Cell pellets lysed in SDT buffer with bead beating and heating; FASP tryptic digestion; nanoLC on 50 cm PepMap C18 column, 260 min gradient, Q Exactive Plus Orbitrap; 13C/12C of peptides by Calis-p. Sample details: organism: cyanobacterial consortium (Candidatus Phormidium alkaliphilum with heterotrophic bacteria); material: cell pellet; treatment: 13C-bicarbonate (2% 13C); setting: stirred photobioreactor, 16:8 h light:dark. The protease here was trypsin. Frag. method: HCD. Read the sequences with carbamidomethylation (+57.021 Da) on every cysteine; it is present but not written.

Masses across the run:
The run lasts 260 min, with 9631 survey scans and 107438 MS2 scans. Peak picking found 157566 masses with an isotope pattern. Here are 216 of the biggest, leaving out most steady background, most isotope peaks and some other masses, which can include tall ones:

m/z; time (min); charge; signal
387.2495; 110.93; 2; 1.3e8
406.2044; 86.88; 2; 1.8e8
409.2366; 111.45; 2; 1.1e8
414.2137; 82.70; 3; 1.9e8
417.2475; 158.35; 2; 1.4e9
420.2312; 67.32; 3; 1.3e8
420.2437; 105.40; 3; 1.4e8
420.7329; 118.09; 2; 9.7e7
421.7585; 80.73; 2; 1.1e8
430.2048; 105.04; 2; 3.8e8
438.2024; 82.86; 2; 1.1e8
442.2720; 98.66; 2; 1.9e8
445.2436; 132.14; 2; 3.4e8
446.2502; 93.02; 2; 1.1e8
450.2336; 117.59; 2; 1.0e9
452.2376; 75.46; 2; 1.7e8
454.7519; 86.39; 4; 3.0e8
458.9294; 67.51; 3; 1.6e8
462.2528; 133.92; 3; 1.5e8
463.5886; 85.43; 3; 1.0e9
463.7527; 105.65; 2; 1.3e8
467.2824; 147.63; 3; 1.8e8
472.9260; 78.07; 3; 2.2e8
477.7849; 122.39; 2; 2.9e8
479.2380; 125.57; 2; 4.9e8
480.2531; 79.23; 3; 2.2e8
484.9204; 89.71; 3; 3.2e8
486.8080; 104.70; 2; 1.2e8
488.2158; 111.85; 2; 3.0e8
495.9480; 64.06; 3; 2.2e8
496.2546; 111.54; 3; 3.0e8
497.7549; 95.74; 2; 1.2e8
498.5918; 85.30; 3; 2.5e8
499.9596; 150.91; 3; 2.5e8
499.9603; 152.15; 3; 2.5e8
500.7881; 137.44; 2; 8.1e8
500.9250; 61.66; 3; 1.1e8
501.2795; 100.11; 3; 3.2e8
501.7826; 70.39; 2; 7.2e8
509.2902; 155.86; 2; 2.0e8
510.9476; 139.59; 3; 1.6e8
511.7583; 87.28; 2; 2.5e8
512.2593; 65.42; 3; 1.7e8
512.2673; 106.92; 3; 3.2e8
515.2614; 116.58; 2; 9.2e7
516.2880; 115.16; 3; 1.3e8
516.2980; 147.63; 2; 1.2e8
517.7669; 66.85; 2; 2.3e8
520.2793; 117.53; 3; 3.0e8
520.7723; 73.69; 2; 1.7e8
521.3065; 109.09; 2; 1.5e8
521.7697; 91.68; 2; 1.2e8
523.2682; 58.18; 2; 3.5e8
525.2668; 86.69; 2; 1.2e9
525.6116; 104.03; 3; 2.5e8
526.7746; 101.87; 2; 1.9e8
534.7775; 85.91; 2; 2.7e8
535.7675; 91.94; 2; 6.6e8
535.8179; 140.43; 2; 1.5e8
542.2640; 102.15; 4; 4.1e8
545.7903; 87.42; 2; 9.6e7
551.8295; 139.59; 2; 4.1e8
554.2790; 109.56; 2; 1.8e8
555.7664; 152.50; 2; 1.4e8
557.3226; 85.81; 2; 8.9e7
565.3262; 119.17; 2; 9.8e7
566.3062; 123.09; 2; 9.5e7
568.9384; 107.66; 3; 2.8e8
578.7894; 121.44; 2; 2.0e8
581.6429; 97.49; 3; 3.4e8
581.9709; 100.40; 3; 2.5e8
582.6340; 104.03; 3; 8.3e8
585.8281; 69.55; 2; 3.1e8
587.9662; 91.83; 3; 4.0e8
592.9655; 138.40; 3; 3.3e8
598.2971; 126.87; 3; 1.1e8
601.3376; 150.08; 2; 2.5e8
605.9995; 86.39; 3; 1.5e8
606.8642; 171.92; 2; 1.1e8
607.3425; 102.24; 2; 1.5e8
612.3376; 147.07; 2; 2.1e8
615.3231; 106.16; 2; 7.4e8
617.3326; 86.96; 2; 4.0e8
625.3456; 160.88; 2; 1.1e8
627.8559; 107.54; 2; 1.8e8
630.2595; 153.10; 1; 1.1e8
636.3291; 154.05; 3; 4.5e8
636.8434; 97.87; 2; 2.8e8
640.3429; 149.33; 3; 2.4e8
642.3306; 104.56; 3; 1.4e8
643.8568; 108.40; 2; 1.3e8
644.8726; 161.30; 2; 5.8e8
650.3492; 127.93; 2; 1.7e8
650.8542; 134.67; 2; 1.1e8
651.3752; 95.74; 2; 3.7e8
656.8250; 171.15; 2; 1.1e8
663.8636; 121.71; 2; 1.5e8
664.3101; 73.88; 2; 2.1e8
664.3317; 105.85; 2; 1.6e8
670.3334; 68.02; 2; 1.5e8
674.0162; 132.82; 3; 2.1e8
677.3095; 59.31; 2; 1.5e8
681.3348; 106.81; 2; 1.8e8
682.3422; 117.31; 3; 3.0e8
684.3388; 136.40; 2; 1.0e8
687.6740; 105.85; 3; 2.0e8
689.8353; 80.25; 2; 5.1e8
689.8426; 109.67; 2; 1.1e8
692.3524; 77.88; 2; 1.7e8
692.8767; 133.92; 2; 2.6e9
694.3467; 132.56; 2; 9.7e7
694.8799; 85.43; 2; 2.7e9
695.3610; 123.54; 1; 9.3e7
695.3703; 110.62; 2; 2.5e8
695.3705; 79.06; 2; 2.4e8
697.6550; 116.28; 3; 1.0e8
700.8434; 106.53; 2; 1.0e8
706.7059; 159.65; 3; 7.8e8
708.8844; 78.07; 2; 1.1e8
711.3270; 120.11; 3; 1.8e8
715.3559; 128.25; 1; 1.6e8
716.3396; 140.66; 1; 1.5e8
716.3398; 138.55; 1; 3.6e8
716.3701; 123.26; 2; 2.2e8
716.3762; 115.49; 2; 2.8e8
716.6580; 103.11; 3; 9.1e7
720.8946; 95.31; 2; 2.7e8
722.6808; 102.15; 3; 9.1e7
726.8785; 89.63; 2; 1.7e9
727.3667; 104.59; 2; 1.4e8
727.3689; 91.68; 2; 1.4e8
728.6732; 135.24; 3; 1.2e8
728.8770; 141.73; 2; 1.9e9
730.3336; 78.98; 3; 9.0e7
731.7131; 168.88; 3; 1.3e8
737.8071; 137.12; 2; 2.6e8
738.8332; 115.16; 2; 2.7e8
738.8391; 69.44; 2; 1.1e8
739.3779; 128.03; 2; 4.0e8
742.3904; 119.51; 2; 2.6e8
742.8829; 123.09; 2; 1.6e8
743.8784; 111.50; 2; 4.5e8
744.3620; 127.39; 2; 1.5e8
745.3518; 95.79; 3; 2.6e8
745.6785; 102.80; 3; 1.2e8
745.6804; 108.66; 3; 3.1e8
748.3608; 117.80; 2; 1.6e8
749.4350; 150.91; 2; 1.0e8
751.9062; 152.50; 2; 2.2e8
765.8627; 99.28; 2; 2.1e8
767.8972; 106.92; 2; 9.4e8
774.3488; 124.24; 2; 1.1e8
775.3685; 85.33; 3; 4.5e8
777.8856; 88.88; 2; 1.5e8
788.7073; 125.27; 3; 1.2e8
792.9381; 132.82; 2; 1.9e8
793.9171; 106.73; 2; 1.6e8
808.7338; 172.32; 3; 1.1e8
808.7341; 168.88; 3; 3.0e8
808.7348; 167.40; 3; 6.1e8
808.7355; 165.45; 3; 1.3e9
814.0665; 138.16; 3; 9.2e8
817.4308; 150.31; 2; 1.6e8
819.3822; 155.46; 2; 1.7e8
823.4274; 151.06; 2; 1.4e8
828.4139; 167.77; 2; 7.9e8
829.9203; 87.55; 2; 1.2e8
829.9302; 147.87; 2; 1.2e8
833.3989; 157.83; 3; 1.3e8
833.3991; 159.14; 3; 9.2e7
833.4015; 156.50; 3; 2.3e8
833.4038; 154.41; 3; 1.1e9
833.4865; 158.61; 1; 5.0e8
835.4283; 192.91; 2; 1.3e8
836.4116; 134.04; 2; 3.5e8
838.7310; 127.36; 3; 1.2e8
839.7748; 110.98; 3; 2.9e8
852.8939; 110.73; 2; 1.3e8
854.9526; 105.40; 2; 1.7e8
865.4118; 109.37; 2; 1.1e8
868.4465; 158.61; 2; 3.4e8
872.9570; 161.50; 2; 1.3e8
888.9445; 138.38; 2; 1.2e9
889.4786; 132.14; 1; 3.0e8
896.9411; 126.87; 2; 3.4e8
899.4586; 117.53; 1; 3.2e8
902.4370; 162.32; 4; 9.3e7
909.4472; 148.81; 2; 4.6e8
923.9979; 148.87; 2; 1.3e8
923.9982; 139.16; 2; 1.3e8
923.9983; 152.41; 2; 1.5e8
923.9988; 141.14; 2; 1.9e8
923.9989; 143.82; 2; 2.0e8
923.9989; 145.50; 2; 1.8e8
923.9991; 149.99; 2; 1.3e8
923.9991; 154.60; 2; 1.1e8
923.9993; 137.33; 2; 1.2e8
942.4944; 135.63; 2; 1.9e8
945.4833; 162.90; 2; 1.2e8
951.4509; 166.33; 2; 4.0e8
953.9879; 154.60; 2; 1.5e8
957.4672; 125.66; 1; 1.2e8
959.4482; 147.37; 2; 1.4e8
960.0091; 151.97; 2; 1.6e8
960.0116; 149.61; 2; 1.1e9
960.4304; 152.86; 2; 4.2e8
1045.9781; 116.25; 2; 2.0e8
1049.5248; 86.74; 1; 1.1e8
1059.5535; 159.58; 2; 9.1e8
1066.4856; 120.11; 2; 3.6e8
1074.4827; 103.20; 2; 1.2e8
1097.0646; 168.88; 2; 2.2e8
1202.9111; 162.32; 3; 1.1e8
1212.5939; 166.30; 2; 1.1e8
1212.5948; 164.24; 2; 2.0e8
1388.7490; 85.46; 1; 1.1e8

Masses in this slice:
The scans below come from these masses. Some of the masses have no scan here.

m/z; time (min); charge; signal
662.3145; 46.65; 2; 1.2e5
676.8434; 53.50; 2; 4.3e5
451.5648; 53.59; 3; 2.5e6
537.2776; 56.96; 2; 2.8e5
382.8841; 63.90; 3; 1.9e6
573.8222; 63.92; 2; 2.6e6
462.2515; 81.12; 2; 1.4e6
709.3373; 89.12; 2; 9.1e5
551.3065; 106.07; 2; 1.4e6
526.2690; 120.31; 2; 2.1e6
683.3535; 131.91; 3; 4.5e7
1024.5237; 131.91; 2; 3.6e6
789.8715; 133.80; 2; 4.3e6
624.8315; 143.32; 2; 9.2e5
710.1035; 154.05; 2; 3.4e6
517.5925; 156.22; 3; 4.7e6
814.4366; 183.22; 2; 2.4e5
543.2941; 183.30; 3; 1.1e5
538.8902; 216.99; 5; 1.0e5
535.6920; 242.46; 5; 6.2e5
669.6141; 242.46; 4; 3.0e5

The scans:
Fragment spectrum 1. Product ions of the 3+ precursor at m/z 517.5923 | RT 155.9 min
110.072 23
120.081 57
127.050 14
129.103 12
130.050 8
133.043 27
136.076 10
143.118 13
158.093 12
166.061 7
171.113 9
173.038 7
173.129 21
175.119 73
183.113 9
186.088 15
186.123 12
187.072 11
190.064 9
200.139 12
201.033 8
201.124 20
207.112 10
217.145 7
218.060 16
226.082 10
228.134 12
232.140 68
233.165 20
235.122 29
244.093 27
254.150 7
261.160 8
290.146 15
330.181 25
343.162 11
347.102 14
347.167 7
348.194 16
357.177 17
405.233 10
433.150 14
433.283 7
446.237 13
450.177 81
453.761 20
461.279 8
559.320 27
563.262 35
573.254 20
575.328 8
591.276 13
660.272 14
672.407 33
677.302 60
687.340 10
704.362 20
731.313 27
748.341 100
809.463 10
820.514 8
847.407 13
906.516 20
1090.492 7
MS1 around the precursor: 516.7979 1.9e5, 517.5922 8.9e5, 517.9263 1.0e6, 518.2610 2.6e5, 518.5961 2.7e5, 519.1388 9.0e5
Ion assignments:
mz,ion
175.119,y1
290.146,y2
450.177,y3
563.262,y4
677.302,y5
748.341,y6
847.407,y7
1090.492,y9
201.124,b2
348.194,b3
461.279,b4
704.362,b6
158.093,y1-17
433.150,y3-17
660.272,y5-17
731.313,y6-17
183.113,b2-18
330.181,b3-18
687.340,b6-17
173.129,a2
433.283,a4
143.118,int. VA-28
171.113,int. VA
186.088,int. AN
200.139,int. IN-28
226.082,int. NE-18
228.134,int. IN
233.165,int. FI-28
244.093,int. NE
261.160,int. FI
343.162,int. NEV
357.177,int. INE
120.081,Imm-F
133.043,Imm-C(cam)
Sequence: ISFINEVANICDR
Confidence in the match: 0.99
Also possible: none close

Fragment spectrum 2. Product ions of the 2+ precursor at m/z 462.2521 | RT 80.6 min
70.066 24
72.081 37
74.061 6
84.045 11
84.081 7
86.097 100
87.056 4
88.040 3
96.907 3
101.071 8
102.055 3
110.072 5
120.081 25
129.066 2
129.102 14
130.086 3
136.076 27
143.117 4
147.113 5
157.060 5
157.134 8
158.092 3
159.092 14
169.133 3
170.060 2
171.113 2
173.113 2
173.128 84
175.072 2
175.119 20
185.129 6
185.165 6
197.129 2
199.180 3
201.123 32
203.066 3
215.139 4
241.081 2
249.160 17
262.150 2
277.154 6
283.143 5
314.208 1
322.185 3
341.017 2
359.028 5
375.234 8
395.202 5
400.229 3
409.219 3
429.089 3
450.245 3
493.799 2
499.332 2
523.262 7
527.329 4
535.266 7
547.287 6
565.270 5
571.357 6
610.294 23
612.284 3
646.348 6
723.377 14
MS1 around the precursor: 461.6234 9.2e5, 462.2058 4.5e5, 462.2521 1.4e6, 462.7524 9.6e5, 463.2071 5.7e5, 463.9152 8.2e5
Ion assignments:
mz,ion
175.119,y1
395.202,y3
523.262,y4
610.294,y5
723.377,y6
201.123,b2
314.208,b3
158.092,y1-17
173.128,a2
84.045,Imm-Q-17
86.097,Imm-L/I
101.071,Imm-Q
136.076,Imm-Y
Sequence: SLLSQGYR
Confidence in the match: 0.95
Also possible: none close

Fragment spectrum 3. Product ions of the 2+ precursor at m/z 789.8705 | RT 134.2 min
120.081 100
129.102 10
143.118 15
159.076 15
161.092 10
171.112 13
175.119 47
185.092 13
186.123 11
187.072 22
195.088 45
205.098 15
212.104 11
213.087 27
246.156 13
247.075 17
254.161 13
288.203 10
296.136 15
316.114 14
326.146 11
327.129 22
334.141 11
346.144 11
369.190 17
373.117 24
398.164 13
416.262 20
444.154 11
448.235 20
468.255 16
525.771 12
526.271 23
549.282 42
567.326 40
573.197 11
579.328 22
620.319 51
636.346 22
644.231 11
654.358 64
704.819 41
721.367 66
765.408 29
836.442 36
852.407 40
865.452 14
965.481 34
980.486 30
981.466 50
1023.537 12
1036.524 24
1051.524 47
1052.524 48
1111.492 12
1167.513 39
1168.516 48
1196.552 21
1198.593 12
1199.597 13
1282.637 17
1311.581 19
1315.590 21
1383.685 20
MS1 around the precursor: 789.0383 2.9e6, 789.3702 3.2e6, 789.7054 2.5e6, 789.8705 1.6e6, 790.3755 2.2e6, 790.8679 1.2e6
Ion assignments:
mz,ion
175.119,y1
246.156,y2
416.262,y4
579.328,y5
765.408,y6
836.442,y7
965.481,y8
1036.524,y9
1196.552,y10
1311.581,y11
704.819,y12^2
171.112,b2
1315.590,b12-18
143.118,a2
373.117,int. PDC
444.154,int. APDC
573.197,int. PDCAE
644.231,int. PDCAEA
Sequence: VAPDCAEAWYGIAR
Confidence in the match: 0.99
Also possible: none close
Looks chimeric with: RPDVVSPGGNAFGEEMTATCLR (3+, m/z 788.71): b2 254.161, y2 288.203, b3 369.190, y3 448.235, b4 468.255, y4 549.282, b5 567.326, y5 620.319, b6 654.358, y6 721.367, y7 852.407, b9 865.452, y10 1167.513

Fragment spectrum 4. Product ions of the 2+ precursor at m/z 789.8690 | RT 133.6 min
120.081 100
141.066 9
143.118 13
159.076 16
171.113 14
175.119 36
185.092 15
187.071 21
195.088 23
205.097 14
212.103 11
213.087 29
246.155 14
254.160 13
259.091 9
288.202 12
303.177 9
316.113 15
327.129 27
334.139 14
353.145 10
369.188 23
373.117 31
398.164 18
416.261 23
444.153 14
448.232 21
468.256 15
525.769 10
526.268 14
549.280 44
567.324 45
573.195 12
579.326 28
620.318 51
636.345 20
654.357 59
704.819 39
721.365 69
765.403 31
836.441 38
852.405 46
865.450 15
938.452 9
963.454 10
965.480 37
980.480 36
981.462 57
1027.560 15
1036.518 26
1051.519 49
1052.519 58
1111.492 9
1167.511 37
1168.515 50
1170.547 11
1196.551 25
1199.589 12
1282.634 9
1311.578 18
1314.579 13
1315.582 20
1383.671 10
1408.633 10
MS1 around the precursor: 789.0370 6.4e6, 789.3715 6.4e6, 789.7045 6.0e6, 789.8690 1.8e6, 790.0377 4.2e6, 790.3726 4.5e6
Same precursor as scan 3. Recurring here: scan 3's y5, y6, y7, y8, y9, y10, y11 and y12^2.
Ion assignments:
mz,ion
175.119,y1
246.155,y2
416.261,y4
579.326,y5
765.403,y6
836.441,y7
965.480,y8
1036.518,y9
1196.551,y10
1311.578,y11
1408.633,y12
704.819,y12^2
171.113,b2
1315.582,b12-18
143.118,a2
373.117,int. PDC
444.153,int. APDC
573.195,int. PDCAE
Sequence: VAPDCAEAWYGIAR
Confidence in the match: 0.99
Also possible: none close
Looks chimeric with: RPDVVSPGGNAFGEEMTATCLR (3+, m/z 788.71): b2 254.160, y2 288.202, b3 369.188, y3 448.232, b4 468.256, y4 549.280, b5 567.324, y5 620.318, b6 654.357, y6 721.365, y7 852.405, b9 865.450, y10 1167.511, y11 1314.579, b14 1383.671

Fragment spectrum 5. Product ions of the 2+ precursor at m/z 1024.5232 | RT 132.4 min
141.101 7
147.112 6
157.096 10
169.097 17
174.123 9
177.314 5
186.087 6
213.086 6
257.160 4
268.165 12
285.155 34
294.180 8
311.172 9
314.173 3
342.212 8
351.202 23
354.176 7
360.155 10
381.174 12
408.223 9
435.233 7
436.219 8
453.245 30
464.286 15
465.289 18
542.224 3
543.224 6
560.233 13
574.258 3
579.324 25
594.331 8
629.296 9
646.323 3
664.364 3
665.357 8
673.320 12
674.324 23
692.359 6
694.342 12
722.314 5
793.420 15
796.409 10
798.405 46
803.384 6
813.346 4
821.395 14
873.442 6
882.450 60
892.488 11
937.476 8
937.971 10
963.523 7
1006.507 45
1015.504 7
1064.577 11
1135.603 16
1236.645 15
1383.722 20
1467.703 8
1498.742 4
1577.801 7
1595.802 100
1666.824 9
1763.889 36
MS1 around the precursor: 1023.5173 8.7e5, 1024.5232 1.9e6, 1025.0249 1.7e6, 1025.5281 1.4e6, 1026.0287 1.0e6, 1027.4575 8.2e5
Ion assignments:
mz,ion
147.112,y1
294.180,y2
579.324,y4
694.342,y5
793.420,y6
892.488,y7
963.523,y8
1064.577,y9
1135.603,y10
1236.645,y11
1383.722,y12
692.359,y12^2
1498.742,y13
1595.802,y14
798.405,y14^2
1666.824,y15
1763.889,y16
882.450,y16^2
157.096,b2
285.155,b3
453.245,b5
1577.801,y14-18
873.442,y16-18^2
937.476,y17-18^2
937.971,y17-17^2
435.233,b5-18
436.219,b5-17
257.160,a3
141.101,int. PA-28
169.097,int. PA
186.087,int. GQ
213.086,int. PD
314.173,int. VVD
354.176,int. GQPA
360.155,int. PDF
381.174,int. PAPD
Sequence: VGQPAPDFTATAVVDREFK
Confidence in the match: 0.99
Also possible: none close

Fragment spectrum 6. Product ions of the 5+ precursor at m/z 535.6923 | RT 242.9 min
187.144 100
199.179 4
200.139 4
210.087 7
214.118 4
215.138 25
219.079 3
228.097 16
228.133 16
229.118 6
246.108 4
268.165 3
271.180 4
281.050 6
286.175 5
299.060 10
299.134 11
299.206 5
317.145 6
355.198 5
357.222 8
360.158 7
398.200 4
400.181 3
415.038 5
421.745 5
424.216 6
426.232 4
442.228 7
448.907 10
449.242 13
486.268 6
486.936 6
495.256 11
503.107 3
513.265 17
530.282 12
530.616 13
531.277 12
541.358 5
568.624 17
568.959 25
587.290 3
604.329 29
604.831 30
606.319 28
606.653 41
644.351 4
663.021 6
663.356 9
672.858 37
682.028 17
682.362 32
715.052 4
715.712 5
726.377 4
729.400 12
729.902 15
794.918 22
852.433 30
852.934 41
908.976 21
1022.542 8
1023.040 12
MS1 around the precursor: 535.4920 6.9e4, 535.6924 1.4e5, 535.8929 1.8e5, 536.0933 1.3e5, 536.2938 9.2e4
Ion assignments:
mz,ion
541.358,y4
271.180,y4^2
357.222,y6^2
421.745,y7^2
486.268,y8^2
604.329,y10^2
672.858,y11^2
448.907,y11^3
729.400,y12^2
794.918,y13^2
530.282,y13^3
852.433,y14^2
568.624,y14^3
908.976,y15^2
606.319,y15^3
663.021,y17^3
1022.542,y18^2
682.028,y18^3
715.052,y19^3
215.138,b2
286.175,b3
531.277,b6
268.165,b3-18
355.198,b4-18
442.228,b5-18
513.265,b6-18
726.377,b9-18
187.144,a2
214.118,int. VGG
228.097,int. ASS-18
228.133,int. AVG
229.118,int. LD
246.108,int. ASS
317.145,int. ASSA
360.158,int. LDM
449.242,y11^3 iso1
530.616,y13^3 iso1
568.959,y14^3 iso1
604.831,y10^2 iso1
606.653,y15^3 iso1
663.356,y17^3 iso1
682.362,y18^3 iso1
729.902,y12^2 iso1
852.934,y14^2 iso1
1023.040,y18^2 iso1
Sequence: TLASSAVGGILDMIHHVEQ(+0.98)TAPLRR picked at isotope +1
Confidence in the match: 0.90
Also possible: none close

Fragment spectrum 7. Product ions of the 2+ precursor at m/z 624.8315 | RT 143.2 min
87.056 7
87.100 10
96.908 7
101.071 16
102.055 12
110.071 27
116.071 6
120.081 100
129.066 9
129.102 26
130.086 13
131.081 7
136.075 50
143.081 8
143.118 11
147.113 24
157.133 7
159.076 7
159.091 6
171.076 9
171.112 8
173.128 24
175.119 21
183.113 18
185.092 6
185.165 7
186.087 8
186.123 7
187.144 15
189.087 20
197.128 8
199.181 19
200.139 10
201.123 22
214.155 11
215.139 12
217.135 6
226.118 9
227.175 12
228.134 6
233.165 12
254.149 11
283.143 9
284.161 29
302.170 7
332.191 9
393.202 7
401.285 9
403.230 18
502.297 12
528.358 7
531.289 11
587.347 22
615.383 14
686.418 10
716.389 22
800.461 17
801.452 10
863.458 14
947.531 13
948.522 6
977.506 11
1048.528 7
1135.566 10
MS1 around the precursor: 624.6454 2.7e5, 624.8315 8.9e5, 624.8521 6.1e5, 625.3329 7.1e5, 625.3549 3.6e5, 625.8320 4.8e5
Ion assignments:
mz,ion
175.119,y1
401.285,y3
587.347,y5
716.389,y6
863.458,y7
977.506,y8
1048.528,y9
1135.566,y10
201.123,b2
183.113,b2-18
254.149,b3-18
173.128,a2
87.056,Imm-N
102.055,Imm-E
120.081,Imm-F
Sequence: ISANFEADLLR
Confidence in the match: 0.99
Also possible: none close
Looks chimeric with: STLFNALVANAK (2+, m/z 624.85): y1 147.113, b2 189.087, b3 302.170, y3 332.191, y4 403.230, y5 502.297, y6 615.383, y7 686.418, y8 800.461, y9 947.531

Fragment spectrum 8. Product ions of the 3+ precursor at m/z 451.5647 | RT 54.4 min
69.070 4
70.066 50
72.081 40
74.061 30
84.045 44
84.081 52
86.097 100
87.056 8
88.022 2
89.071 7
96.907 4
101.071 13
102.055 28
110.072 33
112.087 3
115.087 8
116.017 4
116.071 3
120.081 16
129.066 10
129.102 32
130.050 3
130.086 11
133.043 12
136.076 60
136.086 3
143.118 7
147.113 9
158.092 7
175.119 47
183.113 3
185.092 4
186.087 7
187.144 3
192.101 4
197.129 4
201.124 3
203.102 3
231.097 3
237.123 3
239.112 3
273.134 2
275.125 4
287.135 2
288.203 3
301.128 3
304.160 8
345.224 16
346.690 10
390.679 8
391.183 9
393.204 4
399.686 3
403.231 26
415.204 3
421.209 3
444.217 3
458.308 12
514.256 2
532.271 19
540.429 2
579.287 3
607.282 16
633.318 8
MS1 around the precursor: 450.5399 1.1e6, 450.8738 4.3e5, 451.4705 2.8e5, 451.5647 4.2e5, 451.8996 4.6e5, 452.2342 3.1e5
Ion assignments:
mz,ion
175.119,y1
304.160,y2
403.231,y3
532.271,y4
633.318,y5
607.282,b5
158.092,y1-17
287.135,y2-17
514.256,y4-18
237.123,a2
579.287,a5
444.217,int. TRGE
72.081,Imm-V
74.061,Imm-T
84.045,Imm-E-18
86.097,Imm-L/I
102.055,Imm-E
112.087,Imm-R-17
136.076,Imm-Y
Sequence: YTRGEITEVER
Confidence in the match: 0.99
Also possible: none close

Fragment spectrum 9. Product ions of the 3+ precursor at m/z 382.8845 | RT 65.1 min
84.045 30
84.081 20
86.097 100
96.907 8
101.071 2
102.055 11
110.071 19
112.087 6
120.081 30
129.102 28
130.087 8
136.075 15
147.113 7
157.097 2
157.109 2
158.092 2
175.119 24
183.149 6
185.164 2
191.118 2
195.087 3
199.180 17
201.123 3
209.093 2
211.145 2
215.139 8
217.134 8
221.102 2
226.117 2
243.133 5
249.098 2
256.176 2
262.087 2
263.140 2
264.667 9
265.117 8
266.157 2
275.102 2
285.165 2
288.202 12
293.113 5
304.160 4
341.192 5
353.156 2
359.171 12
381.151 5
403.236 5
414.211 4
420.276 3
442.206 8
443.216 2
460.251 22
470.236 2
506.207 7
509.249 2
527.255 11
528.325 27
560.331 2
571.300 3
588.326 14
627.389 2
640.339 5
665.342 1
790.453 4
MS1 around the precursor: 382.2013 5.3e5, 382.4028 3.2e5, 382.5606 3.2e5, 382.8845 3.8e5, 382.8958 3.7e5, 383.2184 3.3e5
Ion assignments:
mz,ion
175.119,y1
304.160,y2
403.236,y3
460.251,y4
256.176,b2
266.157,b4^2
588.326,b5
157.109,y1-18
158.092,y1-17
120.081,b2-17^2
571.300,b5-17
560.331,a5
84.045,Imm-E-18
101.071,Imm-Q
102.055,Imm-E
112.087,Imm-R-17
Sequence: RVFQGVGVER
Confidence in the match: 0.99
Also possible: none close

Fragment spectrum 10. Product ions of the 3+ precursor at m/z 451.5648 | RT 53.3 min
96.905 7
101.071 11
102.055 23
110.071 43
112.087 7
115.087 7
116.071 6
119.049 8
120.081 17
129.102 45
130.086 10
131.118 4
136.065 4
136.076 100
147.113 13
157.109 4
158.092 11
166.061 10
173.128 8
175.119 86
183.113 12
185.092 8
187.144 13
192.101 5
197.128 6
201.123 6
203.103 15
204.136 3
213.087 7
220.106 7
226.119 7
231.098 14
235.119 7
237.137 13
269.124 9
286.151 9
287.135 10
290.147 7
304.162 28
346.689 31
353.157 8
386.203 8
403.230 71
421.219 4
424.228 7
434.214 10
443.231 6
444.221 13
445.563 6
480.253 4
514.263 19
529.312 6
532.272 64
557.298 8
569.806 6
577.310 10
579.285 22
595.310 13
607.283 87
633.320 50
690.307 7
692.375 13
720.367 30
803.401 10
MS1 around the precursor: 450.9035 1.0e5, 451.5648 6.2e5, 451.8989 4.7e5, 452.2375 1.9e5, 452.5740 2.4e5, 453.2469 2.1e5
Same precursor as scan 8. Shared peaks include that scan's b5, y1, y2, y3, y4 and y5.
Ion assignments:
mz,ion
175.119,y1
304.162,y2
403.230,y3
532.272,y4
633.320,y5
595.310,y10^2
421.219,b3
607.283,b5
720.367,b6
157.109,y1-18
158.092,y1-17
286.151,y2-18
287.135,y2-17
386.203,y3-17
514.263,y4-18
803.401,b7-18
579.285,a5
692.375,a6
445.563,prec-18^3
203.103,int. TE-28
213.087,int. TE-18
231.098,int. TE
444.221,int. TRGE
102.055,Imm-E
112.087,Imm-R-17
136.076,Imm-Y
Sequence: YTRGEITEVER
Confidence in the match: 0.99
Also possible: none close

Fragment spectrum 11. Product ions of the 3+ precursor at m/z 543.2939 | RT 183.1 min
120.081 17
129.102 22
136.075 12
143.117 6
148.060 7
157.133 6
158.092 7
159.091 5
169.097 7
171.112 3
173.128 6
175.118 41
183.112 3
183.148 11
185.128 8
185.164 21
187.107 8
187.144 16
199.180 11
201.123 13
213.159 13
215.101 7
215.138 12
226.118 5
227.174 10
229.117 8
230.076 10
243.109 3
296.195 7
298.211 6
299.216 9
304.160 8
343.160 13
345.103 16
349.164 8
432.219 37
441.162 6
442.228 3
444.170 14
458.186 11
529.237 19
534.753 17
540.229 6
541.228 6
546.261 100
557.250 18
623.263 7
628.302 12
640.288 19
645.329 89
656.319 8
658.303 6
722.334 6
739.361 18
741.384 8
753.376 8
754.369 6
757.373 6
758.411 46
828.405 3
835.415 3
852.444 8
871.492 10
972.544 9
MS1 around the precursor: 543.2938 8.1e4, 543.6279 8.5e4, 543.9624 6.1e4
Ion assignments:
mz,ion
175.118,y1
304.160,y2
432.219,y4
546.261,y5
645.329,y6
758.411,y7
871.492,y8
972.544,y9
215.101,b2
444.170,b4
557.250,b5
656.319,b6
757.373,b7
158.092,y1-17
529.237,y5-17
628.302,y6-17
741.384,y7-17
540.229,b5-17
739.361,b7-18
852.444,b8-18
187.107,a2
173.128,int. VT-28
183.112,int. VT-18
185.164,int. LV-28
187.144,int. TI-28
199.180,int. IL-28
201.123,int. VT
213.159,int. LV
215.138,int. TI
227.174,int. IL
229.117,int. DL
230.076,int. DN
243.109,int. NGA
343.160,int. NDL
345.103,int. DND
442.228,int. NDLV
458.186,int. DNDL
Sequence: VDNDLVTILVNGAER
Confidence in the match: 0.99
Also possible: none close

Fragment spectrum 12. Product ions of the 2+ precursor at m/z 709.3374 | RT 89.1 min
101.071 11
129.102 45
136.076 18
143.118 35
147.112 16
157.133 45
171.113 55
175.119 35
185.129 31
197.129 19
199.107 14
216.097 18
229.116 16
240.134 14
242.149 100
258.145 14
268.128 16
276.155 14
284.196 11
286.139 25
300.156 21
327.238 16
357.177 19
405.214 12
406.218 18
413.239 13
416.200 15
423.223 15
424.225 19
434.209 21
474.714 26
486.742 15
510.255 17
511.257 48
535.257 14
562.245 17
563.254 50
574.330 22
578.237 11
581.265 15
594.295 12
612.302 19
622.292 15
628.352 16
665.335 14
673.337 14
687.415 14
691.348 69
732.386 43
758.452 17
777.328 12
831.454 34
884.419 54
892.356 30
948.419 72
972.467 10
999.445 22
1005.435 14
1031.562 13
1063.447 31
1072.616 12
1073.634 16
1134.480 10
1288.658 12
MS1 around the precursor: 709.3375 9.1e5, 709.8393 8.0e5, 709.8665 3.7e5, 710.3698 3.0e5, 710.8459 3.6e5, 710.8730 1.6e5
Ion assignments:
mz,ion
175.119,y1
578.237,y4
777.328,y6
892.356,y7
1005.435,y8
1134.480,y9
185.129,b2
284.196,b3
413.239,b4
157.133,a2
101.071,Imm-Q
Sequence: AIVEIDQAQCDR
Confidence in the match: 0.90
Also possible: none close

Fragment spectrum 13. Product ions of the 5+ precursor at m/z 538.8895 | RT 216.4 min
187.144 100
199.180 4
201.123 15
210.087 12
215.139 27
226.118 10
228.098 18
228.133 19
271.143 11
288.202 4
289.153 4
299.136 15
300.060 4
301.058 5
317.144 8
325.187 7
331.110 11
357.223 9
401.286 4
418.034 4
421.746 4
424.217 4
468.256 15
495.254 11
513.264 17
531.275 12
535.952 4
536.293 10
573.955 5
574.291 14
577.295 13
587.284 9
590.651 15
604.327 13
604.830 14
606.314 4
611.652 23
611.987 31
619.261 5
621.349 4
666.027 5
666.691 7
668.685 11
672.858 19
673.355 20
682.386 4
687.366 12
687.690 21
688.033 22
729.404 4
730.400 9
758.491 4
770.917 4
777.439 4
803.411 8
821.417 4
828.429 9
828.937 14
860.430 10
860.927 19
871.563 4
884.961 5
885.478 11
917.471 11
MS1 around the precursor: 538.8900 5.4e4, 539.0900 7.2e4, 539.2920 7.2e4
Ion assignments:
mz,ion
357.223,y6^2
421.746,y7^2
604.327,y10^2
672.858,y11^2
729.404,y12^2
860.430,y14^2
573.955,y14^3
611.652,y15^3
215.139,b2
531.275,b6
687.366,b8
828.429,y14-64^2
513.264,b6-18
187.144,a2
228.133,int. AVG
317.144,int. ASSA
574.291,y14^3 iso1
604.830,y10^2 iso1
611.987,y15^3 iso1
673.355,y11^2 iso1
828.937,y14-64^2 iso1
860.927,y14^2 iso1
Sequence: TLASSAVGGILDM(+15.99)IHHVEQ(+0.98)TAPLRR picked at isotope +1
Confidence in the match: 0.50
Also possible: none close

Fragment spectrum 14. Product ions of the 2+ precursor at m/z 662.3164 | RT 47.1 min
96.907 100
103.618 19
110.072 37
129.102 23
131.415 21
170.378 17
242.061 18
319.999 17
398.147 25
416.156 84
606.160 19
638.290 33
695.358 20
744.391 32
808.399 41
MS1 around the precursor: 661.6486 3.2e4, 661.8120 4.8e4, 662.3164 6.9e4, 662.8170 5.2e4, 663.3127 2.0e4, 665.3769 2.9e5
Ion assignments:
mz,ion
638.290,y6
808.399,y8
416.156,b3
398.147,b3-18
110.072,Imm-H
Sequence: YDHVAVGTGTM(+15.99)R picked at isotope +1
Confidence in the match: 0.80
Also possible: none close

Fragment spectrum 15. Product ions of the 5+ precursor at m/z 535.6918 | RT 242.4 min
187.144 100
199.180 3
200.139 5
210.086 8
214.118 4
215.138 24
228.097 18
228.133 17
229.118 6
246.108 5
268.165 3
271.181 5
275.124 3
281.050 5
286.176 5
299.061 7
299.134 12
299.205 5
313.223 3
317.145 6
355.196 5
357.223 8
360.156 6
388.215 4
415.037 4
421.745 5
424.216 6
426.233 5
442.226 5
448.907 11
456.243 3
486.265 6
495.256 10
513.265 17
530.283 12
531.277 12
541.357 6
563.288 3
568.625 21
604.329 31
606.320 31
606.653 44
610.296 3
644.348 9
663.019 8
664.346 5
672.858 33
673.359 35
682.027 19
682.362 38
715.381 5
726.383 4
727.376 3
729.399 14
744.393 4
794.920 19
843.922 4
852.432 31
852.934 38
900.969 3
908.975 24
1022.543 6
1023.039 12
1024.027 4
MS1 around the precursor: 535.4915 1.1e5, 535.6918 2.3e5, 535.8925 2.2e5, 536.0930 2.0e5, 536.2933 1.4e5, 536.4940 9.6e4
Ion assignments:
mz,ion
541.357,y4
271.181,y4^2
357.223,y6^2
421.745,y7^2
486.265,y8^2
604.329,y10^2
672.858,y11^2
448.907,y11^3
729.399,y12^2
794.920,y13^2
530.283,y13^3
852.432,y14^2
568.625,y14^3
908.975,y15^2
606.320,y15^3
663.019,y17^3
1022.543,y18^2
682.027,y18^3
215.138,b2
286.176,b3
531.277,b6
744.393,b9
664.346,y11-17^2
843.922,y14-17^2
268.165,b3-18
355.196,b4-18
442.226,b5-18
513.265,b6-18
187.144,a2
214.118,int. VGG
228.097,int. ASS-18
228.133,int. AVG
229.118,int. LD
246.108,int. ASS
275.124,int. HH
317.145,int. ASSA
360.156,int. LDM
606.653,y15^3 iso1
673.359,y11^2 iso1
682.362,y18^3 iso1
852.934,y14^2 iso1
1023.039,y18^2 iso1
Sequence: TLASSAVGGILDMIHHVEQ(+0.98)TAPLRR picked at isotope +1
Confidence in the match: 0.90
Also possible: none close

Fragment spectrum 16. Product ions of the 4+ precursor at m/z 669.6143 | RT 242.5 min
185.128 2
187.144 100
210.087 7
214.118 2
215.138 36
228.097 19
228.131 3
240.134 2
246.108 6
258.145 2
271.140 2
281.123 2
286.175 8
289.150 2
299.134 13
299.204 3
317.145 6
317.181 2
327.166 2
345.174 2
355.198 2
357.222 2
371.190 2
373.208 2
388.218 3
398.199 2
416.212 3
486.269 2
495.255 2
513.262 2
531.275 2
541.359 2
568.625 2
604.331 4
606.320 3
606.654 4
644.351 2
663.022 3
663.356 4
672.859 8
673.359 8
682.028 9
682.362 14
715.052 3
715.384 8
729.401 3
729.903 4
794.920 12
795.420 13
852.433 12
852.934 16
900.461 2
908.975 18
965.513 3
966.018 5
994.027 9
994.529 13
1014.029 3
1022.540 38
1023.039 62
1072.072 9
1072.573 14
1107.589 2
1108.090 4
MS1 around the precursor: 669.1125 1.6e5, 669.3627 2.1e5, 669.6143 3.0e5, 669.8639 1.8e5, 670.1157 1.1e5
Ion assignments:
mz,ion
541.359,y4
357.222,y6^2
486.269,y8^2
604.331,y10^2
672.859,y11^2
729.401,y12^2
794.920,y13^2
852.433,y14^2
568.625,y14^3
908.975,y15^2
606.320,y15^3
965.513,y16^2
994.027,y17^2
663.022,y17^3
1022.540,y18^2
682.028,y18^3
1072.072,y19^2
715.052,y19^3
1107.589,y20^2
215.138,b2
286.175,b3
373.208,b4
531.275,b6
900.461,y15-17^2
1014.029,y18-17^2
355.198,b4-18
513.262,b6-18
187.144,a2
185.128,int. LA
214.118,int. VGG
228.097,int. ASS-18
228.131,int. AVG
240.134,int. SAV-18
246.108,int. ASS
258.145,int. SAV
317.145,int. ASSA
345.174,int. SSAV
606.654,y15^3 iso1
663.356,y17^3 iso1
673.359,y11^2 iso1
682.362,y18^3 iso1
715.384,y19^3 iso1
729.903,y12^2 iso1
795.420,y13^2 iso1
852.934,y14^2 iso1
966.018,y16^2 iso1
994.529,y17^2 iso1
1023.039,y18^2 iso1
1072.573,y19^2 iso1
1108.090,y20^2 iso1
Sequence: TLASSAVGGILDMIHHVEQ(+0.98)TAPLRR picked at isotope +2
Confidence in the match: 0.85
Also possible: none close

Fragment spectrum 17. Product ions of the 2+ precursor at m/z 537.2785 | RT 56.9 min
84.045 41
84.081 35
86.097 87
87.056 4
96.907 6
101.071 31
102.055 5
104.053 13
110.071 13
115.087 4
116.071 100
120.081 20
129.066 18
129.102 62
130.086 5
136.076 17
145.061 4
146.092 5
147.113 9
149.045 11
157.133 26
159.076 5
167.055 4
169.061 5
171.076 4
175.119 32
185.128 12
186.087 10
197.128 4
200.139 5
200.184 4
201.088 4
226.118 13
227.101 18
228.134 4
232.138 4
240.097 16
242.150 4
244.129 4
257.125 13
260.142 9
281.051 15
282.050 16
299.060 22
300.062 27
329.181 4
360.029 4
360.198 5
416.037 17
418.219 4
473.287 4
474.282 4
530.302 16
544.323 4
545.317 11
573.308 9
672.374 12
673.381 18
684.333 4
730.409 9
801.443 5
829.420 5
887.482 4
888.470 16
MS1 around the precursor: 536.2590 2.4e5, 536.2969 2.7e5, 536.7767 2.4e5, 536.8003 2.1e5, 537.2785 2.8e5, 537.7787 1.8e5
Ion assignments:
mz,ion
116.071,y1
244.129,y2
260.142,b2
573.308,b5
829.420,b7
226.118,y2-18
227.101,y2-17
684.333,b6-17
329.181,int. KAE
84.045,Imm-E-18
84.081,Imm-K-17
86.097,Imm-L/I
101.071,Imm-Q
102.055,Imm-E
104.053,Imm-M
Sequence: MKAELQQQP picked at isotope +1
Confidence in the match: 0.95
Also possible: none close

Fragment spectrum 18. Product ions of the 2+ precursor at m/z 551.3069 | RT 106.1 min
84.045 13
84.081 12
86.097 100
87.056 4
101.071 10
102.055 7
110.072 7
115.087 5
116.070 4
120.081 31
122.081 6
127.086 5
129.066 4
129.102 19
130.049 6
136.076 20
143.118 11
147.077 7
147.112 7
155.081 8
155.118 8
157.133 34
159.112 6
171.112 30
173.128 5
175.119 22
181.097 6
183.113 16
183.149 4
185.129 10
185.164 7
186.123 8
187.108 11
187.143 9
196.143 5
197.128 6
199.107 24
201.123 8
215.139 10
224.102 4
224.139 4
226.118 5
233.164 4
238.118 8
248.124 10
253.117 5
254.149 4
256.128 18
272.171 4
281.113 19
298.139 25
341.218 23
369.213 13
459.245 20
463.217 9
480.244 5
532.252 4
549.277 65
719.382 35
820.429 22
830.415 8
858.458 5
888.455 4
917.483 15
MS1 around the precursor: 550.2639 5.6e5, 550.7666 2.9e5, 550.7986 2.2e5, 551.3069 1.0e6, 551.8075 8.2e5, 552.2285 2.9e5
Ion assignments:
mz,ion
175.119,y1
549.277,y4
719.382,y6
820.429,y7
917.483,y8
459.245,y8^2
185.129,b2
532.252,y4-17
157.133,a2
143.118,int. GI-28
171.112,int. GI
181.097,int. PT-18
199.107,int. PT
238.118,int. PTG-18
256.128,int. PTG
369.213,int. LPTG
86.097,Imm-L/I
87.056,Imm-N
136.076,Imm-Y
Sequence: ALPTGIPNYR
Confidence in the match: 0.99
Also possible: none close

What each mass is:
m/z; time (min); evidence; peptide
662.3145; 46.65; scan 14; YDHVAVGTGTM(+15.99)R picked at isotope +1 (uncertain)
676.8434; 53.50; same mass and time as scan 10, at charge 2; YTRGEITEVER
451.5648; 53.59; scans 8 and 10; YTRGEITEVER
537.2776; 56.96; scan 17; MKAELQQQP picked at isotope +1
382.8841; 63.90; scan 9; RVFQGVGVER
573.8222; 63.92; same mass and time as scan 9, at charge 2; RVFQGVGVER
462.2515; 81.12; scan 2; SLLSQGYR
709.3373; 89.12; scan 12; AIVEIDQAQCDR
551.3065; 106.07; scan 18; ALPTGIPNYR
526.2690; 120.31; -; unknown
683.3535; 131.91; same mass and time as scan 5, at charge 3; VGQPAPDFTATAVVDREFK
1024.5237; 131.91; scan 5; VGQPAPDFTATAVVDREFK
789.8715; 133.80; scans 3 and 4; VAPDCAEAWYGIAR
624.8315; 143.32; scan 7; ISANFEADLLR
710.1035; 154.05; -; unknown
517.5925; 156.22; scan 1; ISFINEVANICDR
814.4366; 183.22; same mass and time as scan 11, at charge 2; VDNDLVTILVNGAER
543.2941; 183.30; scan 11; VDNDLVTILVNGAER
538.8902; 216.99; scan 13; TLASSAVGGILDM(+15.99)IHHVEQ(+0.98)TAPLRR picked at isotope +1 (uncertain)
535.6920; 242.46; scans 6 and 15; TLASSAVGGILDMIHHVEQ(+0.98)TAPLRR picked at isotope +1
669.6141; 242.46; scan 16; TLASSAVGGILDMIHHVEQ(+0.98)TAPLRR picked at isotope +2